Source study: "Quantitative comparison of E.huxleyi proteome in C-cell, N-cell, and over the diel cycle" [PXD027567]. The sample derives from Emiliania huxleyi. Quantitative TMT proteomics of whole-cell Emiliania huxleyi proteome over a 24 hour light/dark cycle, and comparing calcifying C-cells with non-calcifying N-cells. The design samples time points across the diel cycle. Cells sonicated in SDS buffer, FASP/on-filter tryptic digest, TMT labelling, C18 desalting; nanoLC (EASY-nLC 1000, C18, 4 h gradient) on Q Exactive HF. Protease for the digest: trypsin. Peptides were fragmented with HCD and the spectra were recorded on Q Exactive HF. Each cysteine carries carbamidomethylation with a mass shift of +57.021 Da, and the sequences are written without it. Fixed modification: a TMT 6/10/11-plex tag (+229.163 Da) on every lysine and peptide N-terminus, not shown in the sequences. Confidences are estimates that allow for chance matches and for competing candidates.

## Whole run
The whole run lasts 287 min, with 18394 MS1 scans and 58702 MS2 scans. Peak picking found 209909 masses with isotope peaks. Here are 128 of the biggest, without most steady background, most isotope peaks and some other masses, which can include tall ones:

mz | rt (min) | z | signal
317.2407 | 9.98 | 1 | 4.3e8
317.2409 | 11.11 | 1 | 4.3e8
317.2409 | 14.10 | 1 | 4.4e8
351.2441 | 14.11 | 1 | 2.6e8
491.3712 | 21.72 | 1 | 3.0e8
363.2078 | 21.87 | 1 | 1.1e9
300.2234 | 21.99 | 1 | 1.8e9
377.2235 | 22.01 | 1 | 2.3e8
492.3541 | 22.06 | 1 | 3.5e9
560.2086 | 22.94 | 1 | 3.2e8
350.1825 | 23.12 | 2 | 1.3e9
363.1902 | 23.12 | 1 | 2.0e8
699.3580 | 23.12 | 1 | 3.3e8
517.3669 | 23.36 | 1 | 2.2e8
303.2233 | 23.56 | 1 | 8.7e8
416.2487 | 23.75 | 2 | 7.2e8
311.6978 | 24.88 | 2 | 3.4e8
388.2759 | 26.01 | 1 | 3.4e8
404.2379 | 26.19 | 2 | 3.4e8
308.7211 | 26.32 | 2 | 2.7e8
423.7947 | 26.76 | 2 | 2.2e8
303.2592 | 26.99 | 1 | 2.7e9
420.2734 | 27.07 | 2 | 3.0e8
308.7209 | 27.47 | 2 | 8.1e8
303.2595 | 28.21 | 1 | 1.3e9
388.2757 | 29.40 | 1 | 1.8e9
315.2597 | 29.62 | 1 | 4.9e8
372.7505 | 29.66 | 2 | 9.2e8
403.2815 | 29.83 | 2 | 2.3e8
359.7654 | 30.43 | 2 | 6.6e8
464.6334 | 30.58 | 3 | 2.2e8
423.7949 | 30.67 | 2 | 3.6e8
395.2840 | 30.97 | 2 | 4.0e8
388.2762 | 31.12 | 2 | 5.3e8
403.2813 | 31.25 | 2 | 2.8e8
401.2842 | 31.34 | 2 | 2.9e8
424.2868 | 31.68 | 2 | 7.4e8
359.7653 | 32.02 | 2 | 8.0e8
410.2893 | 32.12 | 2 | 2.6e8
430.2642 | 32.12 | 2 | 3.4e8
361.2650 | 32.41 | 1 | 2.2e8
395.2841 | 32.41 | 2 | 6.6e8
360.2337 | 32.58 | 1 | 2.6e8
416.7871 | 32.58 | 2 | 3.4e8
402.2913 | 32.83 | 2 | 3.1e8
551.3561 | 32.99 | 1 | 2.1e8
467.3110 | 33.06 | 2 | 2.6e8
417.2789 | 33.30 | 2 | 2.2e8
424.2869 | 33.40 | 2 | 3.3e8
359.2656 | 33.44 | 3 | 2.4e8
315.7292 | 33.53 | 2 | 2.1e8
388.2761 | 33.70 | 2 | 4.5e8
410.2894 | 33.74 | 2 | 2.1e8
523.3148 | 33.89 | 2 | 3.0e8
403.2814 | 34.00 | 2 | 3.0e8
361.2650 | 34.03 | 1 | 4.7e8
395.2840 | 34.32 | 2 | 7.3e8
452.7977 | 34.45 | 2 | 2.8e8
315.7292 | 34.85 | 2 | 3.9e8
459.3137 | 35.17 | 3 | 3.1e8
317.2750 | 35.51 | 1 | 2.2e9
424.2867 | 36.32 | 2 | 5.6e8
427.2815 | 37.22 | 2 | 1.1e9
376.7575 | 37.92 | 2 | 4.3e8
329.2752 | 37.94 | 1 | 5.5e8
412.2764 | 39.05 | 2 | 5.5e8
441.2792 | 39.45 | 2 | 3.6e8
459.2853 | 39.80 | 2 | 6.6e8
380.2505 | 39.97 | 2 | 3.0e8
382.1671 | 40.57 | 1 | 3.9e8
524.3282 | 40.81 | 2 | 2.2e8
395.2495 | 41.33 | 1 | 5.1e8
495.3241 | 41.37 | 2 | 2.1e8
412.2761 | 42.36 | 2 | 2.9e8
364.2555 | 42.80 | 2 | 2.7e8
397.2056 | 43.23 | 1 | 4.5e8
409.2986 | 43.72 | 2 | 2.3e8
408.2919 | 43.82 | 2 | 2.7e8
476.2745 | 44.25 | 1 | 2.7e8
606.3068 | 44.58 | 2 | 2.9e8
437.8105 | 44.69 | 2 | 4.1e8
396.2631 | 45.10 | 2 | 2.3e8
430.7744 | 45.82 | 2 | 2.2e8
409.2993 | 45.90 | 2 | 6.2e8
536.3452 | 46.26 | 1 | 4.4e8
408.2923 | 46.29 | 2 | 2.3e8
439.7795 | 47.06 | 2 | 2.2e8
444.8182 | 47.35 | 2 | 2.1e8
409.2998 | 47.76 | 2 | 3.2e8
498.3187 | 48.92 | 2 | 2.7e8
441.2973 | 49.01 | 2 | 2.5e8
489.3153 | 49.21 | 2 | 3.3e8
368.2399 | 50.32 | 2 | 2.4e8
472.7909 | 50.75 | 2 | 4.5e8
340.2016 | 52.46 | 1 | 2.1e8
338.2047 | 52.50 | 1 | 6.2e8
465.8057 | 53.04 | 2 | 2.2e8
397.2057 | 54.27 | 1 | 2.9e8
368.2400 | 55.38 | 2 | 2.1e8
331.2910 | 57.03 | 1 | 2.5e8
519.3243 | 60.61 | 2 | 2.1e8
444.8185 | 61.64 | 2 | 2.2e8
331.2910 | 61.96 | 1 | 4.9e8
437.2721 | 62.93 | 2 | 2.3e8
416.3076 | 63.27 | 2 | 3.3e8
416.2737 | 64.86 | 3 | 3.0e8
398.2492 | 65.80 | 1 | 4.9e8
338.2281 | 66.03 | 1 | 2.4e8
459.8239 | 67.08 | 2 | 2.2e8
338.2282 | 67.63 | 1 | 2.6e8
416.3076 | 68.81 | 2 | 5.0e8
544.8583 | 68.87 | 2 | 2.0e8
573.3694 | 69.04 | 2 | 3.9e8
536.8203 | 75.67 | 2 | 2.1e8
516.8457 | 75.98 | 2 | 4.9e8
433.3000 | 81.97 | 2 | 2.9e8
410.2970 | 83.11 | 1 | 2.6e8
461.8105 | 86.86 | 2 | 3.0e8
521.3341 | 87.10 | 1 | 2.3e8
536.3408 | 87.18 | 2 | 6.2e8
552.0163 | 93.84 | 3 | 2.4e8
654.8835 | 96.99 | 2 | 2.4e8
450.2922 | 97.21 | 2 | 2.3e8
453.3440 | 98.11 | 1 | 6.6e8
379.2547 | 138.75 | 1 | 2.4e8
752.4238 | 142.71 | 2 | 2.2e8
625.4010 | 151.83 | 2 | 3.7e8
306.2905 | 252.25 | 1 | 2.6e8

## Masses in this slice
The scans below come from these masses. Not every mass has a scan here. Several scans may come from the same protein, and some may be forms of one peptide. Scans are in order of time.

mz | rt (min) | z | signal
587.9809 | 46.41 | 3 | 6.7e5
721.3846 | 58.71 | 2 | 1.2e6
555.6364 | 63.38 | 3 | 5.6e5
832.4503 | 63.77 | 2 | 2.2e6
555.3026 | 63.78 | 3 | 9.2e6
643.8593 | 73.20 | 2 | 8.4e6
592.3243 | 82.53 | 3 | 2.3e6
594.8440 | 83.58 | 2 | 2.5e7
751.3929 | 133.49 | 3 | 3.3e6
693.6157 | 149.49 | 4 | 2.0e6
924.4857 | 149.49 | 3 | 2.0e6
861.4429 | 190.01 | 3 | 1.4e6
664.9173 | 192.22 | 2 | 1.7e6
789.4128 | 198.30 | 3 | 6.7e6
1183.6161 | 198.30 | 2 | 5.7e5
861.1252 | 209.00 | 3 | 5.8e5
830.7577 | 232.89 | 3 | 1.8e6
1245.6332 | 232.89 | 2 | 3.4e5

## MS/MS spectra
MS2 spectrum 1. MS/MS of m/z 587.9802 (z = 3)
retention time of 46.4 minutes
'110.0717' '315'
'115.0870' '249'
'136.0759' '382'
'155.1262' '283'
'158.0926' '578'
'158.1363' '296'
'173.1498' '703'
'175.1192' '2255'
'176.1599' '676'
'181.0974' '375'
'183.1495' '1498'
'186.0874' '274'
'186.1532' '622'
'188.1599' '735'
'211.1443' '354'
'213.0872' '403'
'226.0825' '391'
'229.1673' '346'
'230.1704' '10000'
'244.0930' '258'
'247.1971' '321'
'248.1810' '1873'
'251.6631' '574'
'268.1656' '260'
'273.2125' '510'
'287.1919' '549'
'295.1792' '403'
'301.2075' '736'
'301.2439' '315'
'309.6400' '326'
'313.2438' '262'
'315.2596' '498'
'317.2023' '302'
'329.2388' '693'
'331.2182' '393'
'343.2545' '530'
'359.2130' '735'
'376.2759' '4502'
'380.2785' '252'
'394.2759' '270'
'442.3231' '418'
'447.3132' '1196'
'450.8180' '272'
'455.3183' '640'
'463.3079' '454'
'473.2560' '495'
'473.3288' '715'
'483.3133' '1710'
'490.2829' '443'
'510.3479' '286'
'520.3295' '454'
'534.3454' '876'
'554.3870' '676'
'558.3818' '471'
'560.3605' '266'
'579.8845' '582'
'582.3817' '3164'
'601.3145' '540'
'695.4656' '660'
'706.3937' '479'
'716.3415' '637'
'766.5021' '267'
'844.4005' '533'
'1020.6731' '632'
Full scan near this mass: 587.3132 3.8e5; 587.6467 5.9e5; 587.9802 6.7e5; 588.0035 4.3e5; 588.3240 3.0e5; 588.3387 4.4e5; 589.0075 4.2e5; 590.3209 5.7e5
Call: ENQDQPLGDSAK via the M+2 peak
Estimated confidence: very strong
From: PRA1 family protein (EMIHUDRAFT_109179, R1DTG1)
Fragment assignments: intact tag = 230.1704; a1 = 331.2182; b1 = 359.2130; y1 = 376.2759; y2 = 447.3132; b2 = 473.2560; y3 = 534.3454; b3 = 601.3145; y5 = 706.3937; b4 = 716.3415; b5 = 844.4005

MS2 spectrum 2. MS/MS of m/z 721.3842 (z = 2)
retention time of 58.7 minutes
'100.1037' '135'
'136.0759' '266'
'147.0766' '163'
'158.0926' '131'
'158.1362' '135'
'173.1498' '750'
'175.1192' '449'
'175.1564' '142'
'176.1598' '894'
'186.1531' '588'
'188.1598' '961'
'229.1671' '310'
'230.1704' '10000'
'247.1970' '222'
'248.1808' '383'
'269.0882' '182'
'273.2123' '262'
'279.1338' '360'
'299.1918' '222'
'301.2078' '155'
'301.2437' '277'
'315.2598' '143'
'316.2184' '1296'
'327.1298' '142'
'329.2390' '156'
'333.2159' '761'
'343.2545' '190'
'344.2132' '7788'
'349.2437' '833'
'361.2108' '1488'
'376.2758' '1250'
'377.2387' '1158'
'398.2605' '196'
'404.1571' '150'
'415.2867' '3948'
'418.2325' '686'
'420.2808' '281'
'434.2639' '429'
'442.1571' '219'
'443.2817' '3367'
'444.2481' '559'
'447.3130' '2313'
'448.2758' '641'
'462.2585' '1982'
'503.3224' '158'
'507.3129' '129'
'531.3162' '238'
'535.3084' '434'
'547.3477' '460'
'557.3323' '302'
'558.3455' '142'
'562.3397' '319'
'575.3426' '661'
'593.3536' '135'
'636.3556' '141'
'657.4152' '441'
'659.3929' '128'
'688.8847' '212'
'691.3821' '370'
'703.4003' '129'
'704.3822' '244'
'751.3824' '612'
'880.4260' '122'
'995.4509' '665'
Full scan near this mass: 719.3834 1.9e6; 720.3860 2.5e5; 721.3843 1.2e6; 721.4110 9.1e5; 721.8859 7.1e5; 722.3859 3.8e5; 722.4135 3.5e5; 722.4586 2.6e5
Call: FASTDEDAK
Estimated confidence: very strong
From: RNA helicase (EHUX00137_LOCUS33520, A0A7S3T7E9)
Fragment assignments: intact tag = 230.1704; a1 = 349.2437; y1 = 376.2758; b1 = 377.2387; a2 = 420.2808; y2 = 447.3130; b2 = 448.2758; a3 = 507.3129; b3 = 535.3084; y3 = 562.3397; b4 = 636.3556; y4 = 691.3821; b5 = 751.3824; b6 = 880.4260; b7 = 995.4509

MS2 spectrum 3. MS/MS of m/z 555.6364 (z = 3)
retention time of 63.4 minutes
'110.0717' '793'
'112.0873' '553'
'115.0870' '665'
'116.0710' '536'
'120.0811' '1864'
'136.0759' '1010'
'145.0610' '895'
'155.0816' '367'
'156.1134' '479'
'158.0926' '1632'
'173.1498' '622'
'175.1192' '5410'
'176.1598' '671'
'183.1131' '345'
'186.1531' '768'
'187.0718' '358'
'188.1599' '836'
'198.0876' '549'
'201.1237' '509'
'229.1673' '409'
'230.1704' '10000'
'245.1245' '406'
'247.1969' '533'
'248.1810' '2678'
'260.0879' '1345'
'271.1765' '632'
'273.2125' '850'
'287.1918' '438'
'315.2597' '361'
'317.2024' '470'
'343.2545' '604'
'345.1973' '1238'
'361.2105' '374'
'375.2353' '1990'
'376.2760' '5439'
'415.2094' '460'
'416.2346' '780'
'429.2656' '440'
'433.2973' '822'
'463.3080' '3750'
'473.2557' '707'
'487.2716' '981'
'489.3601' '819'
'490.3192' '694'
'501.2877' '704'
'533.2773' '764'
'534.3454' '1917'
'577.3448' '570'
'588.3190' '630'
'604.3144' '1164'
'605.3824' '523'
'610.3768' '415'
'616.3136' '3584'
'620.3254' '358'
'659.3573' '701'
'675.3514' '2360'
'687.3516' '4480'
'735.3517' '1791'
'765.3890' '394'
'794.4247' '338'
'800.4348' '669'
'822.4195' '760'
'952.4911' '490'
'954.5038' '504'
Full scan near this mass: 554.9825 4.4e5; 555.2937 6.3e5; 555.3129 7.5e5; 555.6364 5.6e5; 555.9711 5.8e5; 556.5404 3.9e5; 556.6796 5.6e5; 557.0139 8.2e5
Call: GEAEAISGDAASK via the M+1 peak
Estimated confidence: very strong
From: Glutathione reductase (GR1, R1DM96)
Fragment assignments: intact tag = 230.1704; internal-SGD = 260.0879; b1 = 287.1918; y1 = 376.2760; b2 = 416.2346; y2 = 463.3080; b3 = 487.2716; y3 = 534.3454; a4 = 588.3190; y4 = 605.3824; b4 = 616.3136; a5 = 659.3573; b5 = 687.3516; b6 = 800.4348

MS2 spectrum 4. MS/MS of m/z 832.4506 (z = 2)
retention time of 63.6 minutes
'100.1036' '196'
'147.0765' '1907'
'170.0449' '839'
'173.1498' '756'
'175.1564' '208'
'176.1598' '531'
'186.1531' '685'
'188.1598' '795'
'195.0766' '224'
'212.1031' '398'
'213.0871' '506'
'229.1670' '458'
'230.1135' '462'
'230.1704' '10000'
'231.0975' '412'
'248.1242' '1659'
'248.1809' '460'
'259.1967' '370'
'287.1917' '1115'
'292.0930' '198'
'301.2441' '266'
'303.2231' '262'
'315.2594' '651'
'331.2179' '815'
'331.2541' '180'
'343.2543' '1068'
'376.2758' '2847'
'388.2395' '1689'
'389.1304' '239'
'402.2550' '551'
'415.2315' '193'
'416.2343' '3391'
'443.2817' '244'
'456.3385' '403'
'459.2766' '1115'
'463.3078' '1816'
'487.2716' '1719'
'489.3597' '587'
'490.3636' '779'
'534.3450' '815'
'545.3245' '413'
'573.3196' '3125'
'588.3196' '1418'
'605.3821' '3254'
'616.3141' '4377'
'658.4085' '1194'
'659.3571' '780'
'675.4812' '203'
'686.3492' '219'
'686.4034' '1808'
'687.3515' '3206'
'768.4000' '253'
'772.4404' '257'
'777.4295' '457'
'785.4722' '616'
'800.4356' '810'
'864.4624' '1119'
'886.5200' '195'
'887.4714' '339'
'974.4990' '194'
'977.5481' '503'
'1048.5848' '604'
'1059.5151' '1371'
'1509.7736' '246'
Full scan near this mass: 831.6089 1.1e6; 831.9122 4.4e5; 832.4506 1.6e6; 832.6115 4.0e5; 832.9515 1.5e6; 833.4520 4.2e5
Call: GEAEAISGDAASK
Estimated confidence: very strong
From: Glutathione reductase (GR1, R1DM96)
Fragment assignments: internal-AAS-H2O = 212.1031; internal-AAS = 230.1135; intact tag = 230.1704; a1 = 259.1967; b1 = 287.1917; y1 = 376.2758; a2 = 388.2395; b2 = 416.2343; a3 = 459.2766; y2 = 463.3078; b3 = 487.2716; y3 = 534.3450; a4 = 588.3196; y4 = 605.3821; b4 = 616.3141; a5 = 659.3571; b5 = 687.3515; a6 = 772.4404; y6 = 777.4295; b6 = 800.4356; y7 = 864.4624; b7 = 887.4714; y8 = 977.5481; y9 = 1048.5848; b9 = 1059.5151

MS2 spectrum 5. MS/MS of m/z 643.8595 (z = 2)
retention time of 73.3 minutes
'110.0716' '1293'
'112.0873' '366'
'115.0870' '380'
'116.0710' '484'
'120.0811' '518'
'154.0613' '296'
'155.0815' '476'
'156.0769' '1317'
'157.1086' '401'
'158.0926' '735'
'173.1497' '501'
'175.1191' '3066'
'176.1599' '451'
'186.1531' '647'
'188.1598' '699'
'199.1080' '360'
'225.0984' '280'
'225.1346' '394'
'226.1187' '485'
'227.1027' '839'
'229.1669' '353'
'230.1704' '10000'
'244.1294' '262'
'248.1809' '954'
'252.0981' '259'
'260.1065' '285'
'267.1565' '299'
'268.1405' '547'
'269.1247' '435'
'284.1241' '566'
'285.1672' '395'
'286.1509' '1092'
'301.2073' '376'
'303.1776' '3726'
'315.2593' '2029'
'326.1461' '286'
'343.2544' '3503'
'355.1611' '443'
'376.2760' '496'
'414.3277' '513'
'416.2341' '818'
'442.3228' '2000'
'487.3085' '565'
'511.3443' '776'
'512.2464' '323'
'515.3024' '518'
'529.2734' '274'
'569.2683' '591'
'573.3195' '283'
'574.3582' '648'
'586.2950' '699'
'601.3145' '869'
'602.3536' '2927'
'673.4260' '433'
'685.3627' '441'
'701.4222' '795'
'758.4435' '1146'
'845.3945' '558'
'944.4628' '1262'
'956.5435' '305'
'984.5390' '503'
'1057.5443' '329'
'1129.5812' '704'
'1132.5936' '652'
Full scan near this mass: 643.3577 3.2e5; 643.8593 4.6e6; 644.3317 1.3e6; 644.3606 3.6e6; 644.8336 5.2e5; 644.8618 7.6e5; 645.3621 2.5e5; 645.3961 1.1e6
Call: LVCVGPEQR
Estimated confidence: very strong
From: Glutathione reductase (GR1, R1DM96)
Fragment assignments: immonium R-NH3 = 112.0873; internal-GP = 155.0815; y1-H2O = 157.1086; y1-NH3 = 158.0926; y1 = 175.1191; internal-PE-CO = 199.1080; internal-PE = 227.1027; intact tag = 230.1704; internal-VC = 260.1065; internal-GPE = 284.1241; y2-H2O = 285.1672; y2-NH3 = 286.1509; y2 = 303.1776; a1 = 315.2593; b1 = 343.2544; internal-PEQ = 355.1611; a2 = 414.3277; b2 = 442.3228; y4-NH3 = 512.2464; y4 = 529.2734; y5-NH3 = 569.2683; a3 = 574.3582; y5 = 586.2950; b3 = 602.3536; a4 = 673.4260; y6 = 685.3627; b4 = 701.4222; b5 = 758.4435; y7 = 845.3945; y8 = 944.4628; a7 = 956.5435; b7 = 984.5390

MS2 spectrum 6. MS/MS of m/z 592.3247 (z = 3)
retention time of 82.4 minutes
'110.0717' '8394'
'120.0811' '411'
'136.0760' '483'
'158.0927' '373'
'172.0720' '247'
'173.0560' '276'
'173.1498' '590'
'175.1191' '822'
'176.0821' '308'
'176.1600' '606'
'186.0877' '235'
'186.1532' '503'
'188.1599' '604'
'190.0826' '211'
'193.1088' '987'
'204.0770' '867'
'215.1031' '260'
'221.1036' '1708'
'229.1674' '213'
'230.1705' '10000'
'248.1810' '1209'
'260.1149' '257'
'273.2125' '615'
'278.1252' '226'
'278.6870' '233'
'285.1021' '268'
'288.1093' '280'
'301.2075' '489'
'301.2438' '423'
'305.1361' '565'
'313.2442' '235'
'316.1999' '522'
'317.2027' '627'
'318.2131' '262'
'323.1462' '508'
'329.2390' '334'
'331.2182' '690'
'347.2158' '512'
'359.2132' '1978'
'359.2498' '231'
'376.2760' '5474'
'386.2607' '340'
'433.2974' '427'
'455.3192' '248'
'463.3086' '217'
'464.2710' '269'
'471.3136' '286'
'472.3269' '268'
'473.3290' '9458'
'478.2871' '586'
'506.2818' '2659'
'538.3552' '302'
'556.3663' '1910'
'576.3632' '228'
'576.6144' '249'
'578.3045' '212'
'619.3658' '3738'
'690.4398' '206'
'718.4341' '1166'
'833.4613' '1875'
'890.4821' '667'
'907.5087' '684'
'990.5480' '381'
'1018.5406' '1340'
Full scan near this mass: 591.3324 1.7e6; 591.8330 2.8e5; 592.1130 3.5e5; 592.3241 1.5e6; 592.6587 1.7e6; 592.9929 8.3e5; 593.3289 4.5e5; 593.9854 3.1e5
Call: EFLVDGQHM[Oxidation]PK
Estimated confidence: very strong
From: Glutathione reductase (GR1, R1DM96)
Fragment assignments: immonium H = 110.0717; immonium F = 120.0811; internal-GQ-CO = 158.0927; internal-DG = 173.0560; internal-GQ = 186.0877; internal-VD = 215.1031; intact tag = 230.1705; internal-HM[Oxidation] = 285.1021; internal-GQH = 323.1462; a1 = 331.2182; b1 = 359.2132; y1-NH3 = 359.2498; y1 = 376.2760; y2-H2O = 455.3192; y2 = 473.3290; a2 = 478.2871; b2 = 506.2818; y3-CH4SO = 556.3663; b8(2+) = 578.3045; b3 = 619.3658; a4 = 690.4398; b4 = 718.4341; b5 = 833.4613; b6 = 890.4821; a7 = 990.5480; b7 = 1018.5406

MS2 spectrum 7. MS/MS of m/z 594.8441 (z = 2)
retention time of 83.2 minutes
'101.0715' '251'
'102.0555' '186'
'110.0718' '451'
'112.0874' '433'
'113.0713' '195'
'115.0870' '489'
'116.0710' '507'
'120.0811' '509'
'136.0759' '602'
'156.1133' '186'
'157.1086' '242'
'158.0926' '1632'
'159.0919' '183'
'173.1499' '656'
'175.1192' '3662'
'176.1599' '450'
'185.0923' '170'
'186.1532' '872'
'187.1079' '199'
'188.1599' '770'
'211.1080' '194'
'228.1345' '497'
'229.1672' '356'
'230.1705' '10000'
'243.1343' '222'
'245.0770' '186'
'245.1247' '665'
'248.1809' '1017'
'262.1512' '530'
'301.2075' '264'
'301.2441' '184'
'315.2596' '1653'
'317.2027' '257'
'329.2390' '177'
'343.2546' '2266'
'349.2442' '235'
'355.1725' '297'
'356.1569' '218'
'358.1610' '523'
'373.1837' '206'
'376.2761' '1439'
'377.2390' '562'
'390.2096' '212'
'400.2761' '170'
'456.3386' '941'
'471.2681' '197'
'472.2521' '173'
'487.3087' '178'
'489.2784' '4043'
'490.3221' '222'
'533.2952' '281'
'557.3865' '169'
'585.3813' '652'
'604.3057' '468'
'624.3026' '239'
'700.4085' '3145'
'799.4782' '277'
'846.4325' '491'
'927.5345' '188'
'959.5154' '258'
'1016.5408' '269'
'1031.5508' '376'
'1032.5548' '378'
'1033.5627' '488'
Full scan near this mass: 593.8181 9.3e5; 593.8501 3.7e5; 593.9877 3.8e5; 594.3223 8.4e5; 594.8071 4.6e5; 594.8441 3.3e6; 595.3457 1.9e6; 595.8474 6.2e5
Call: ILEDVQSR
Estimated confidence: very strong
From: RNA helicase (EHUX00137_LOCUS33520, A0A7S3T7E9)
Fragment assignments: immonium Q = 101.0715; immonium E = 102.0555; immonium R-NH3 = 112.0874; y1-H2O = 157.1086; y1-NH3 = 158.0926; y1 = 175.1192; internal-VQ = 228.1345; intact tag = 230.1705; internal-LE = 243.1343; internal-ED = 245.0770; y2-NH3 = 245.1247; y2 = 262.1512; a1 = 315.2596; b1 = 343.2546; internal-LED = 358.1610; y3-NH3 = 373.1837; y3 = 390.2096; b2 = 456.3386; y4-H2O = 471.2681; y4-NH3 = 472.2521; y4 = 489.2784; a3 = 557.3865; b3 = 585.3813; y5 = 604.3057; b4 = 700.4085; b5 = 799.4782; y7 = 846.4325; b6 = 927.5345

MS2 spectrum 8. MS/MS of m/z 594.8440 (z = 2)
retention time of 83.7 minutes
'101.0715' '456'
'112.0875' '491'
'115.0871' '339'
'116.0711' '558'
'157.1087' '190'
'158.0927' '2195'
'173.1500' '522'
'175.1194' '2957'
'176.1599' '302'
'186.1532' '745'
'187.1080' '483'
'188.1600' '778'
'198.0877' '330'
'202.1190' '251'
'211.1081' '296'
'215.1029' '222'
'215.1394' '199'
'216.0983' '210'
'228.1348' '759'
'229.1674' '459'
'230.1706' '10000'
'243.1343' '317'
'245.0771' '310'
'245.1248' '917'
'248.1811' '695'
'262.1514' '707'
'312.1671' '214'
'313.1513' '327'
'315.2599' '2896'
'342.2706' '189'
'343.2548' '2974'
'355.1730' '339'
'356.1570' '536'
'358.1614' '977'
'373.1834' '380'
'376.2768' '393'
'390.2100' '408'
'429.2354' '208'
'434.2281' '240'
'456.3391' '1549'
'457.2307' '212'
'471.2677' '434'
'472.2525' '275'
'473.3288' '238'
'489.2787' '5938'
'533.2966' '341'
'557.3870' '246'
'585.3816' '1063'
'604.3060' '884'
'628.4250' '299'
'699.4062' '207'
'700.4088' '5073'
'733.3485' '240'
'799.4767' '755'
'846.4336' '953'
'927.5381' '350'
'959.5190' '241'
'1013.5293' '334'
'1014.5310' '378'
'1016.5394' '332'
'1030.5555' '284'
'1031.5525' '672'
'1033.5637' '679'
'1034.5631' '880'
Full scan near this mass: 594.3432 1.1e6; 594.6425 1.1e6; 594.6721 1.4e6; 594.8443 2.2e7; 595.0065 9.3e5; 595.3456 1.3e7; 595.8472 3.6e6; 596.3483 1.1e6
The same precursor as scan 7. Recurring here: scan 7's b5, b6, y1, y2, y3, y4, y5 and y7.
Call: ILEDVQSR
Estimated confidence: very strong
From: RNA helicase (EHUX00137_LOCUS33520, A0A7S3T7E9)
Fragment assignments: immonium Q = 101.0715; immonium R-NH3 = 112.0875; y1-H2O = 157.1087; y1-NH3 = 158.0927; y1 = 175.1194; internal-DV-CO = 187.1080; internal-QS-H2O = 198.0877; internal-DV = 215.1029; internal-LE-CO = 215.1394; internal-QS = 216.0983; internal-VQ = 228.1348; intact tag = 230.1706; internal-LE = 243.1343; internal-ED = 245.0771; y2-NH3 = 245.1248; y2 = 262.1514; a1 = 315.2599; b1 = 343.2548; internal-LED = 358.1614; y3-NH3 = 373.1834; y3 = 390.2100; b2 = 456.3391; internal-LEDV = 457.2307; y4-H2O = 471.2677; y4-NH3 = 472.2525; y4 = 489.2787; a3 = 557.3870; b3 = 585.3816; y5 = 604.3060; b4 = 700.4088; y6 = 733.3485; b5 = 799.4767; y7 = 846.4336; b6 = 927.5381

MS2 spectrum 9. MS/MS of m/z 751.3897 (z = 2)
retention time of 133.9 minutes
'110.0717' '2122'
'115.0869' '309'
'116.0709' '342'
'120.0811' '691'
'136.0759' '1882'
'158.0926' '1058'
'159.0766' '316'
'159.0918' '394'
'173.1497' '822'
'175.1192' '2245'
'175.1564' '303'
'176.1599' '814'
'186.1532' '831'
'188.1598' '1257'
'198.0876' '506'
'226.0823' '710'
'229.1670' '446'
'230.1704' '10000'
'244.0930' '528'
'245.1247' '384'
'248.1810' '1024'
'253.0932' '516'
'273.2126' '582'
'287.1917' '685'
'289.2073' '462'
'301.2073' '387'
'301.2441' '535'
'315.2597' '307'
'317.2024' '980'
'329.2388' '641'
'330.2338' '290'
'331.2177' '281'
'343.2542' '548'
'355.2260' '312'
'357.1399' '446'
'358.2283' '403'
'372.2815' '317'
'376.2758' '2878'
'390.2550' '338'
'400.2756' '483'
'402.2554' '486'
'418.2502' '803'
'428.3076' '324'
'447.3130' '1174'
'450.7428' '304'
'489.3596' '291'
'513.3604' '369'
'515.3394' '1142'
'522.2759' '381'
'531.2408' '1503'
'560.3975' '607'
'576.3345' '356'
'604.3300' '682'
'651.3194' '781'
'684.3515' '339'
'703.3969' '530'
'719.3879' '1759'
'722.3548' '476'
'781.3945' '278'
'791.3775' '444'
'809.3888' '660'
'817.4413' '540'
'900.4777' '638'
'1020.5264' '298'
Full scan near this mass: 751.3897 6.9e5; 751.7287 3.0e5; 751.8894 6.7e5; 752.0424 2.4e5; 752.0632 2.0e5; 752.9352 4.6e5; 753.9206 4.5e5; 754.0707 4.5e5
Call: STWVNM[Oxidation]LYSR
Estimated confidence: moderate
From: Glutathione reductase (GR1, R1DM96), if the peptide is right
Fragment assignments: immonium Y = 136.0759; y1-NH3 = 158.0926; immonium W = 159.0918; y1 = 175.1192; intact tag = 230.1704; y2-NH3 = 245.1247; a1 = 289.2073; b1 = 317.2024; a2 = 390.2550; b2 = 418.2502; a3 = 576.3345; b3 = 604.3300; b4 = 703.3969; precursor-CH4SO(2+) = 719.3879; b5 = 817.4413; b6-CH4SO = 900.4777; y8-CH4SO = 1020.5264

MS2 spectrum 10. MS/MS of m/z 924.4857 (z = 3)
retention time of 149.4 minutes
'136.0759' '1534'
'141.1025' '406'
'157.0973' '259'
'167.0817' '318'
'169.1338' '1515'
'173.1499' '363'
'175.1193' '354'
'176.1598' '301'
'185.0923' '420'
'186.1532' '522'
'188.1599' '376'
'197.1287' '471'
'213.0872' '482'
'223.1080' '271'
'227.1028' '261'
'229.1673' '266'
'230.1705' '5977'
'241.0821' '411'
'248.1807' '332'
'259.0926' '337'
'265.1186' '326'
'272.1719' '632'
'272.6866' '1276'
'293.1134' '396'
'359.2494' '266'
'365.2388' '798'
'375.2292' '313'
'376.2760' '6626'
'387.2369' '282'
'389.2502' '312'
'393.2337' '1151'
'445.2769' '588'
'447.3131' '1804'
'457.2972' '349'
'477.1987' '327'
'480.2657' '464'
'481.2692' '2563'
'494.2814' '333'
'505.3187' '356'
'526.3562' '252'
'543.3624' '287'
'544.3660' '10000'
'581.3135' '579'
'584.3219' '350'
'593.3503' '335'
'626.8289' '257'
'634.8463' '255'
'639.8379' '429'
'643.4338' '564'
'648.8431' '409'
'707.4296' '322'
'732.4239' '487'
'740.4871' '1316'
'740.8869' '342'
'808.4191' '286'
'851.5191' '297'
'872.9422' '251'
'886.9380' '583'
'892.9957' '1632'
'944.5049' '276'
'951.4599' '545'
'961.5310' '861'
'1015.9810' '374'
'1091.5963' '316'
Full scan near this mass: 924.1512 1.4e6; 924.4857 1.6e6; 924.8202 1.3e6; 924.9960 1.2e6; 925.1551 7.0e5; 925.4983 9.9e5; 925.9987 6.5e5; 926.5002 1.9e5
Call: YSLRPDAYTPSYEEEPVPAK via the M+1 peak
Estimated confidence: very strong
From: Glutathione reductase (GR1, R1DM96)
Fragment assignments: immonium Y = 136.0759; internal-PS-CO = 157.0973; internal-PS-H2O = 167.0817; internal-PV-CO = 169.1338; internal-PS = 185.0923; internal-PV = 197.1287; internal-PD = 213.0872; internal-EP = 227.1028; intact tag = 230.1705; internal-EE-H2O = 241.0821; internal-EE = 259.0926; internal-YT = 265.1186; y3(2+) = 272.6866; internal-YE = 293.1134; y1-NH3 = 359.2494; a1 = 365.2388; b4(2+) = 375.2292; y1 = 376.2760; b1 = 393.2337; y2 = 447.3131; internal-PSYE = 477.1987; b2 = 480.2657; b6(2+) = 481.2692; y3-H2O = 526.3562; y3 = 544.3660; b3 = 593.3503; b9-H2O(2+) = 639.8379; y4 = 643.4338; b9(2+) = 648.8431; b4-NH3 = 732.4239; y5 = 740.4871; b11(2+) = 740.8869; y6-H2O = 851.5191; b13(2+) = 886.9380; b6-NH3 = 944.5049; b14(2+) = 951.4599; b6 = 961.5310; b15(2+) = 1015.9810

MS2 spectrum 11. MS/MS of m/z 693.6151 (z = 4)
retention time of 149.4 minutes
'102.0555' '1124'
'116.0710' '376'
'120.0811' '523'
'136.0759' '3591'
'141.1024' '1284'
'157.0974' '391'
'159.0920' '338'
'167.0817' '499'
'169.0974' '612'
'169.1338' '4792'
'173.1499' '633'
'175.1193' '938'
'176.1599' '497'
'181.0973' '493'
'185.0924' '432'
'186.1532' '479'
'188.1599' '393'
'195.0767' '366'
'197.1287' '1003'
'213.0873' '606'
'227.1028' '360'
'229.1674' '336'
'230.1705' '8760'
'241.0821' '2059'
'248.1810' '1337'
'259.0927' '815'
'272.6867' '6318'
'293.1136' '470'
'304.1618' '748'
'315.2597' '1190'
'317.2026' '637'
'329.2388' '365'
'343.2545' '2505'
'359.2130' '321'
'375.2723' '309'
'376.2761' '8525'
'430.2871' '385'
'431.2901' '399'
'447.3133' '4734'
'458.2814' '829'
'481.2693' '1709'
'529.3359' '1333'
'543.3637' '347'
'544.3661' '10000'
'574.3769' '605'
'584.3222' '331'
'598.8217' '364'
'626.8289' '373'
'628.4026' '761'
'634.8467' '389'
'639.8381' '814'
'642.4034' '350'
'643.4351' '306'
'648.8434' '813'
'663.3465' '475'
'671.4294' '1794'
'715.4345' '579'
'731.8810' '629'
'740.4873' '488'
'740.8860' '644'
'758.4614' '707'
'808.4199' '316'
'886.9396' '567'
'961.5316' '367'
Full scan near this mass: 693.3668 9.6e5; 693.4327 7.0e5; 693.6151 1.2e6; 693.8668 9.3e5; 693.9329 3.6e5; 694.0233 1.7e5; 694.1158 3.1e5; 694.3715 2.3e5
Call: YSLRPDAYTPSYEEEPVPAK via the M+1 peak
Estimated confidence: strong
From: Glutathione reductase (GR1, R1DM96)
Fragment assignments: immonium E = 102.0555; immonium Y = 136.0759; internal-PA-CO = 141.1024; internal-PS-CO = 157.0974; internal-PS-H2O = 167.0817; internal-PA = 169.0974; internal-PV-CO = 169.1338; internal-PS = 185.0924; internal-PV = 197.1287; internal-PD = 213.0873; internal-EP = 227.1028; intact tag = 230.1705; internal-EE-H2O = 241.0821; internal-EE = 259.0927; y3(2+) = 272.6867; internal-YE = 293.1136; y1 = 376.2761; y2-NH3 = 430.2871; y2 = 447.3133; b6(2+) = 481.2693; y3 = 544.3661; b9-H2O(2+) = 639.8381; y4 = 643.4351; b9(2+) = 648.8434; b11-H2O(2+) = 731.8810; y5 = 740.4873; b11(2+) = 740.8860; b13(2+) = 886.9396; b6 = 961.5316

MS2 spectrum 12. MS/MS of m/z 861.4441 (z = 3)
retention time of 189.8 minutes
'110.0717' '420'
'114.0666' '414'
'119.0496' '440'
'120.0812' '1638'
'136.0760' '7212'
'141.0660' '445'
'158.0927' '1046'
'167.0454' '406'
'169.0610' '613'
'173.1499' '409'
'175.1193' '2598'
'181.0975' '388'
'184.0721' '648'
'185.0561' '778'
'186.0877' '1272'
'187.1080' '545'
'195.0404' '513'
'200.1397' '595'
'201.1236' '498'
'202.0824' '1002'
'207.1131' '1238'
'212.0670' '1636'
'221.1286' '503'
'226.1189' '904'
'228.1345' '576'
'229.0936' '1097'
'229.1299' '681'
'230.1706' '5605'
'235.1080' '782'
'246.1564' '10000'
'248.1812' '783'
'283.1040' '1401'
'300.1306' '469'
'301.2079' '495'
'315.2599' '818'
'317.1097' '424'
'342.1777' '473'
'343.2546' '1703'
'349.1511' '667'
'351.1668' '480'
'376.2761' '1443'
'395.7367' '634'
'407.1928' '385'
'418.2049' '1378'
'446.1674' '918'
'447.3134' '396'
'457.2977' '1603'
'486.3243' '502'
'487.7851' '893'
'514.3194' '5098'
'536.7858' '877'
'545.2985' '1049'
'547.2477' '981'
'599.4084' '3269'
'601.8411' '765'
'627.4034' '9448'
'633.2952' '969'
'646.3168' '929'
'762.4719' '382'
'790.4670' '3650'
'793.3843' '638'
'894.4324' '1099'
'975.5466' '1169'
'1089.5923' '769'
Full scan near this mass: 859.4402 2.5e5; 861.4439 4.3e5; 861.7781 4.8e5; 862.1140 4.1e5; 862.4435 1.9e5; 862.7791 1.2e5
Call: LNGIYANNLANSDVTFVEGDAR
Estimated confidence: very strong
From: Glutathione reductase (GR1, R1DM96)
Fragment assignments: immonium F = 120.0812; immonium Y = 136.0760; y1-NH3 = 158.0927; y1 = 175.1193; y3(2+) = 181.0975; internal-NS-H2O = 184.0721; internal-AN = 186.0877; internal-NL-CO = 200.1397; internal-VT = 201.1236; internal-NS = 202.0824; internal-YA-CO = 207.1131; internal-NL = 228.1345; internal-NN = 229.0936; y2-NH3 = 229.1299; intact tag = 230.1706; internal-YA = 235.1080; y2 = 246.1564; internal-ANN = 300.1306; a1 = 315.2599; internal-NSD = 317.1097; internal-NNL = 342.1777; b1 = 343.2546; internal-YAN = 349.1511; y4 = 418.2049; b2 = 457.2977; a3 = 486.3243; b3 = 514.3194; y5 = 547.2477; a4 = 599.4084; b4 = 627.4034; y6 = 646.3168; a5 = 762.4719; b5 = 790.4670; y7 = 793.3843; y8 = 894.4324; b7 = 975.5466; b8 = 1089.5923

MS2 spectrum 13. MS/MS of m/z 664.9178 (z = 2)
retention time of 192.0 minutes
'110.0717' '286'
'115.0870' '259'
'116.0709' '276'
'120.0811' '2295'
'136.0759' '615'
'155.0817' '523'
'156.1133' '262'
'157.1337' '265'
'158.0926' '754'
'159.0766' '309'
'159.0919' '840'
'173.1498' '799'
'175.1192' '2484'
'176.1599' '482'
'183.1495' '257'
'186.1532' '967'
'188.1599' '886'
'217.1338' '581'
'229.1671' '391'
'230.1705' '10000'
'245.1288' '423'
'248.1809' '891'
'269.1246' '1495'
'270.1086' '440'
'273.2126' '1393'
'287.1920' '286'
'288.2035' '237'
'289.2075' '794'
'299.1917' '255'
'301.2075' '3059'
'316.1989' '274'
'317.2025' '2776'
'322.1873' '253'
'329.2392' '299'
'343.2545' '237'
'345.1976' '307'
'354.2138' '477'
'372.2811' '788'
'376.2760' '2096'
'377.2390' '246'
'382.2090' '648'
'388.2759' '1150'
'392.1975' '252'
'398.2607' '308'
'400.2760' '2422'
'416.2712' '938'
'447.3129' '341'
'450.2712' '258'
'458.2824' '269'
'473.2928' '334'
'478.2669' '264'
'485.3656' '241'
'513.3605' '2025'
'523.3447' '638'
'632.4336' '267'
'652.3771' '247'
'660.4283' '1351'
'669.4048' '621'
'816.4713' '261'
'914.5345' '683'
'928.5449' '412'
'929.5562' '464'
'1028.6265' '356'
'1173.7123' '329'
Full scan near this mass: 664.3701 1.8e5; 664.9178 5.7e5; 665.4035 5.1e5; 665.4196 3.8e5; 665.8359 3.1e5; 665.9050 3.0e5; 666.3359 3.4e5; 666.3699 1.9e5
Call: AVLFPGNLLR
Estimated confidence: very strong
From: PRA1 family protein (EMIHUDRAFT_109179, R1DTG1)
Fragment assignments: immonium F = 120.0811; y1-NH3 = 158.0926; y1 = 175.1192; intact tag = 230.1705; internal-PGN = 269.1246; a1 = 273.2126; y2 = 288.2035; b1 = 301.2075; a2 = 372.2811; internal-PGNL = 382.2090; b2 = 400.2760; a3 = 485.3656; b3 = 513.3605; a4 = 632.4336; y6-NH3 = 652.3771; b4 = 660.4283; y6 = 669.4048; y7 = 816.4713; b7 = 928.5449; y8 = 929.5562; y9 = 1028.6265

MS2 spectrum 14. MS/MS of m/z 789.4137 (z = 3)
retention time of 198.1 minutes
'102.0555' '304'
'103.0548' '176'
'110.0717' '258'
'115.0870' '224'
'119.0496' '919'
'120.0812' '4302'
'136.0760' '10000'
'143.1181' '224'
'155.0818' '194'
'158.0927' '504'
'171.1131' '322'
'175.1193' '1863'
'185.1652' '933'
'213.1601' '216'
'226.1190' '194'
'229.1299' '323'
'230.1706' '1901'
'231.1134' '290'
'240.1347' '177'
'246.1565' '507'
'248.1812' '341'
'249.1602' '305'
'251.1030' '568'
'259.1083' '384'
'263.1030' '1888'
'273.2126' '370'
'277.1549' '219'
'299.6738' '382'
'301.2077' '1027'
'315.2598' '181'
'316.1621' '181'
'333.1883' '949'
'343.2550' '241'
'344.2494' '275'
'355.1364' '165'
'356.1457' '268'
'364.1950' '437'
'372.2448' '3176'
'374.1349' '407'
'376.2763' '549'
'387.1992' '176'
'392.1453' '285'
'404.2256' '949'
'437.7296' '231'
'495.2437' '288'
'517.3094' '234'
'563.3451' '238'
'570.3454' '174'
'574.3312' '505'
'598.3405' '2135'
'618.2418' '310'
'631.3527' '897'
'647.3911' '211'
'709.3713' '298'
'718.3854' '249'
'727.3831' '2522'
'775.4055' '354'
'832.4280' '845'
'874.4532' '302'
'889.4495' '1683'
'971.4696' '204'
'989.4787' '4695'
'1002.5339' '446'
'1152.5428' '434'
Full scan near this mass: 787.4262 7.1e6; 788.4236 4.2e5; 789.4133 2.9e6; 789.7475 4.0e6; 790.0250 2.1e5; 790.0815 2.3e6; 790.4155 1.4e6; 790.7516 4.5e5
Call: AAPEEFDYLVIGGGSGGIASAR
Estimated confidence: very strong
From: Glutathione reductase (GR1, R1DM96)
Fragment assignments: immonium E = 102.0555; immonium F = 120.0812; immonium Y = 136.0760; internal-IG-CO = 143.1181; y1-NH3 = 158.0927; internal-IG = 171.1131; y1 = 175.1193; internal-LV-CO = 185.1652; internal-LV = 213.1601; y2-NH3 = 229.1299; intact tag = 230.1706; y2 = 246.1565; internal-YL-CO = 249.1602; internal-FD = 263.1030; a1 = 273.2126; internal-YL = 277.1549; b1 = 301.2077; y3-NH3 = 316.1621; y3 = 333.1883; a2 = 344.2494; internal-PEE = 356.1457; b2 = 372.2448; internal-EFD-H2O = 374.1349; y4-NH3 = 387.1992; internal-EFD = 392.1453; y4 = 404.2256; y5 = 517.3094; a4 = 570.3454; y6 = 574.3312; b4 = 598.3405; internal-PEEFD = 618.2418; y7 = 631.3527; b5-H2O = 709.3713; y8 = 718.3854; b5 = 727.3831; y9 = 775.4055; y10 = 832.4280; b6 = 874.4532; y11 = 889.4495; b7-H2O = 971.4696; b7 = 989.4787; y12 = 1002.5339; b8 = 1152.5428

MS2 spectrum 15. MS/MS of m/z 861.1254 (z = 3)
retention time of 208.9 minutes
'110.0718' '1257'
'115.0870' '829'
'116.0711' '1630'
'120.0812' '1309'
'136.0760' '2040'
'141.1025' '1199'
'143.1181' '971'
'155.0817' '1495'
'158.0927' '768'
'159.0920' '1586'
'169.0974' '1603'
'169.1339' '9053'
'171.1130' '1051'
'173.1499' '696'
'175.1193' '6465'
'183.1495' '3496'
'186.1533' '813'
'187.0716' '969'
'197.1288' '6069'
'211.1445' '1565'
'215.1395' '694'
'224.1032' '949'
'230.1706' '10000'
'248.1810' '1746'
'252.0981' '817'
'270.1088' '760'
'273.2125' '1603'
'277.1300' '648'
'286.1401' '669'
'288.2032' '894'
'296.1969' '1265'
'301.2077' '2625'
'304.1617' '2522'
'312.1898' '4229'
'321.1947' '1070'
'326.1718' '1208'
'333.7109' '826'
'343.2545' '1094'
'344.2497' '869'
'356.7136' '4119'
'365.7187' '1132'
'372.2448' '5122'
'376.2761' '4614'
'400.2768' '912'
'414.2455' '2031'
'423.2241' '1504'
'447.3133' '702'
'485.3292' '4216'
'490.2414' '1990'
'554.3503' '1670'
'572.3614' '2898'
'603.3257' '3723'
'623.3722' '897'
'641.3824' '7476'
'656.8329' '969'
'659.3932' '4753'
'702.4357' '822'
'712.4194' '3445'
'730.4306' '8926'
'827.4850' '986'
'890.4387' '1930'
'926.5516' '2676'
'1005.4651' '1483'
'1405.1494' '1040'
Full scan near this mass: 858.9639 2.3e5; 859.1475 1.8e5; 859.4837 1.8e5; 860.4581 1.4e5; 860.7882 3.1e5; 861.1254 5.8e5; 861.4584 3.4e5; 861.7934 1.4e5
Call: AALSSAPVVADGPPLDTADLWER via the M+1 peak
Estimated confidence: very strong
From: PRA1 family protein (EMIHUDRAFT_109179, R1DTG1)
Fragment assignments: internal-AP-CO = 141.1025; internal-VA-CO = 143.1181; internal-GP = 155.0817; y1-NH3 = 158.0927; immonium W = 159.0920; internal-AP = 169.0974; internal-PV-CO = 169.1339; internal-VA = 171.1130; y1 = 175.1193; internal-PL-CO = 183.1495; internal-AD = 187.0716; internal-PV = 197.1288; internal-PL = 211.1445; intact tag = 230.1706; internal-DGP = 270.1088; a1 = 273.2125; internal-VAD = 286.1401; internal-PVV = 296.1969; b1 = 301.2077; y2 = 304.1617; internal-PLD = 326.1718; a2 = 344.2497; b2 = 372.2448; internal-PPLD = 423.2241; b3 = 485.3292; y3 = 490.2414; b4-H2O = 554.3503; b4 = 572.3614; y4 = 603.3257; b5-H2O = 641.3824; y11(2+) = 656.8329; b5 = 659.3932; a6 = 702.4357; b6-H2O = 712.4194; b6 = 730.4306; b7 = 827.4850; y7 = 890.4387; b8 = 926.5516; y8 = 1005.4651

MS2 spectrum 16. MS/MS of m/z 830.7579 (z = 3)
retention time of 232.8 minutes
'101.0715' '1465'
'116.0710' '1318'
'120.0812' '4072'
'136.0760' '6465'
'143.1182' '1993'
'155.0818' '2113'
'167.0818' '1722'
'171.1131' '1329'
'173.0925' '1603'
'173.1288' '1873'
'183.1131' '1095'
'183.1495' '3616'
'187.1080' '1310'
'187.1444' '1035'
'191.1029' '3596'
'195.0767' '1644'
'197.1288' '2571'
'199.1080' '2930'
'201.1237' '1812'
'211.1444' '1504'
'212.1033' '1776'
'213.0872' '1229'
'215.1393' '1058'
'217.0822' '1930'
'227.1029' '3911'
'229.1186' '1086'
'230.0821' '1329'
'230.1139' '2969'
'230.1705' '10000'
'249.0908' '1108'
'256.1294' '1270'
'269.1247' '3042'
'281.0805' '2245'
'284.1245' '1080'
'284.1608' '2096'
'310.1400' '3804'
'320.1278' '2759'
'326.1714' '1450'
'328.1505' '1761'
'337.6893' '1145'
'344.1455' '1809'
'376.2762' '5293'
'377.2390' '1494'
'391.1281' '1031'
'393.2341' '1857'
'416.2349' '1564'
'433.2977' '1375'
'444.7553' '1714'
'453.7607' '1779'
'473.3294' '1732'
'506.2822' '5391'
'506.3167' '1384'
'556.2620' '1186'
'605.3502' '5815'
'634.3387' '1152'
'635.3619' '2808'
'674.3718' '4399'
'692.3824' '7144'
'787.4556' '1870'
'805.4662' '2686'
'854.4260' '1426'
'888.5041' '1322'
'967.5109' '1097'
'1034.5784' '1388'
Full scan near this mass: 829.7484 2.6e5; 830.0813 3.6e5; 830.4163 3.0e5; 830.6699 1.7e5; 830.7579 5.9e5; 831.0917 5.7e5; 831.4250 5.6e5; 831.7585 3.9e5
Call: FEVSITQLPETIDVTSYM[Oxidation]TA
Estimated confidence: strong
From: RNA helicase (EHUX00137_LOCUS33520, A0A7S3T7E9)
Fragment assignments: immonium Q = 101.0715; immonium F = 120.0812; immonium Y = 136.0760; y2-H2O = 173.0925; y2 = 191.1029; intact tag = 230.1705; internal-PET-H2O = 310.1400; y3-H2O = 320.1278; internal-PET = 328.1505; b1 = 377.2390; b2 = 506.2822; internal-PETID = 556.2620; b3 = 605.3502; b4-H2O = 674.3718; b4 = 692.3824; b5-H2O = 787.4556; b5 = 805.4662; b6-H2O = 888.5041; b7 = 1034.5784

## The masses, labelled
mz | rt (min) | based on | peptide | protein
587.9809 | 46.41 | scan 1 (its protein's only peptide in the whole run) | ENQDQPLGDSAK via the M+2 peak | PRA1 family protein (R1DTG1) (rests on one peptide)
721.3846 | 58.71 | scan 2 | FASTDEDAK | RNA helicase (A0A7S3T7E9)
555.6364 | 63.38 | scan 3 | GEAEAISGDAASK via the M+1 peak | GR1
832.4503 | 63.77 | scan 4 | GEAEAISGDAASK | GR1
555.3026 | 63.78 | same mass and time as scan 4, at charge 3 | GEAEAISGDAASK | GR1
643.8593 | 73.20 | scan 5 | LVCVGPEQR | GR1
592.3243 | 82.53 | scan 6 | EFLVDGQHM[Oxidation]PK | GR1
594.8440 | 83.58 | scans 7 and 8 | ILEDVQSR | RNA helicase (A0A7S3T7E9)
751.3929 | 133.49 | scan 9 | STWVNM[Oxidation]LYSR (uncertain) | GR1, if the peptide is right
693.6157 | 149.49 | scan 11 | YSLRPDAYTPSYEEEPVPAK via the M+1 peak | GR1
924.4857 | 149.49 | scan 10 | YSLRPDAYTPSYEEEPVPAK via the M+1 peak | GR1
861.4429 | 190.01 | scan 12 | LNGIYANNLANSDVTFVEGDAR | GR1
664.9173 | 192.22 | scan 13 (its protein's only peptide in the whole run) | AVLFPGNLLR | PRA1 family protein (R1DTG1) (rests on one peptide)
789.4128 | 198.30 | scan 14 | AAPEEFDYLVIGGGSGGIASAR | GR1
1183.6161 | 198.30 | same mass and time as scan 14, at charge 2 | AAPEEFDYLVIGGGSGGIASAR | GR1
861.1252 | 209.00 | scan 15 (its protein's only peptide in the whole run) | AALSSAPVVADGPPLDTADLWER via the M+1 peak | PRA1 family protein (R1DTG1) (rests on one peptide)
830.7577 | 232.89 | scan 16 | FEVSITQLPETIDVTSYM[Oxidation]TA | RNA helicase (A0A7S3T7E9)
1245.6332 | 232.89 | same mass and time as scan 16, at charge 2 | FEVSITQLPETIDVTSYM[Oxidation]TA | RNA helicase (A0A7S3T7E9)

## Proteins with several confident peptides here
- Scans 1, 13 and 15: 3 peptides of PRA1 family protein (EMIHUDRAFT_109179, R1DTG1). These scans cover residues 40-51 and 56-88 of its 212 residues.
- Scans 2, 7, 8 and 16: 3 peptides of RNA helicase (EHUX00137_LOCUS33520, A0A7S3T7E9). These scans cover residues 404-440 of its 440 residues.
- Scans 3, 4, 5, 6, 10, 11, 12 and 14: 6 peptides of Glutathione reductase (GR1, R1DM96). These scans cover residues 2-23, 96-117, 230-242, 378-388, 393-401 and 486-505 of its 507 residues. Scan 9 may belong here too.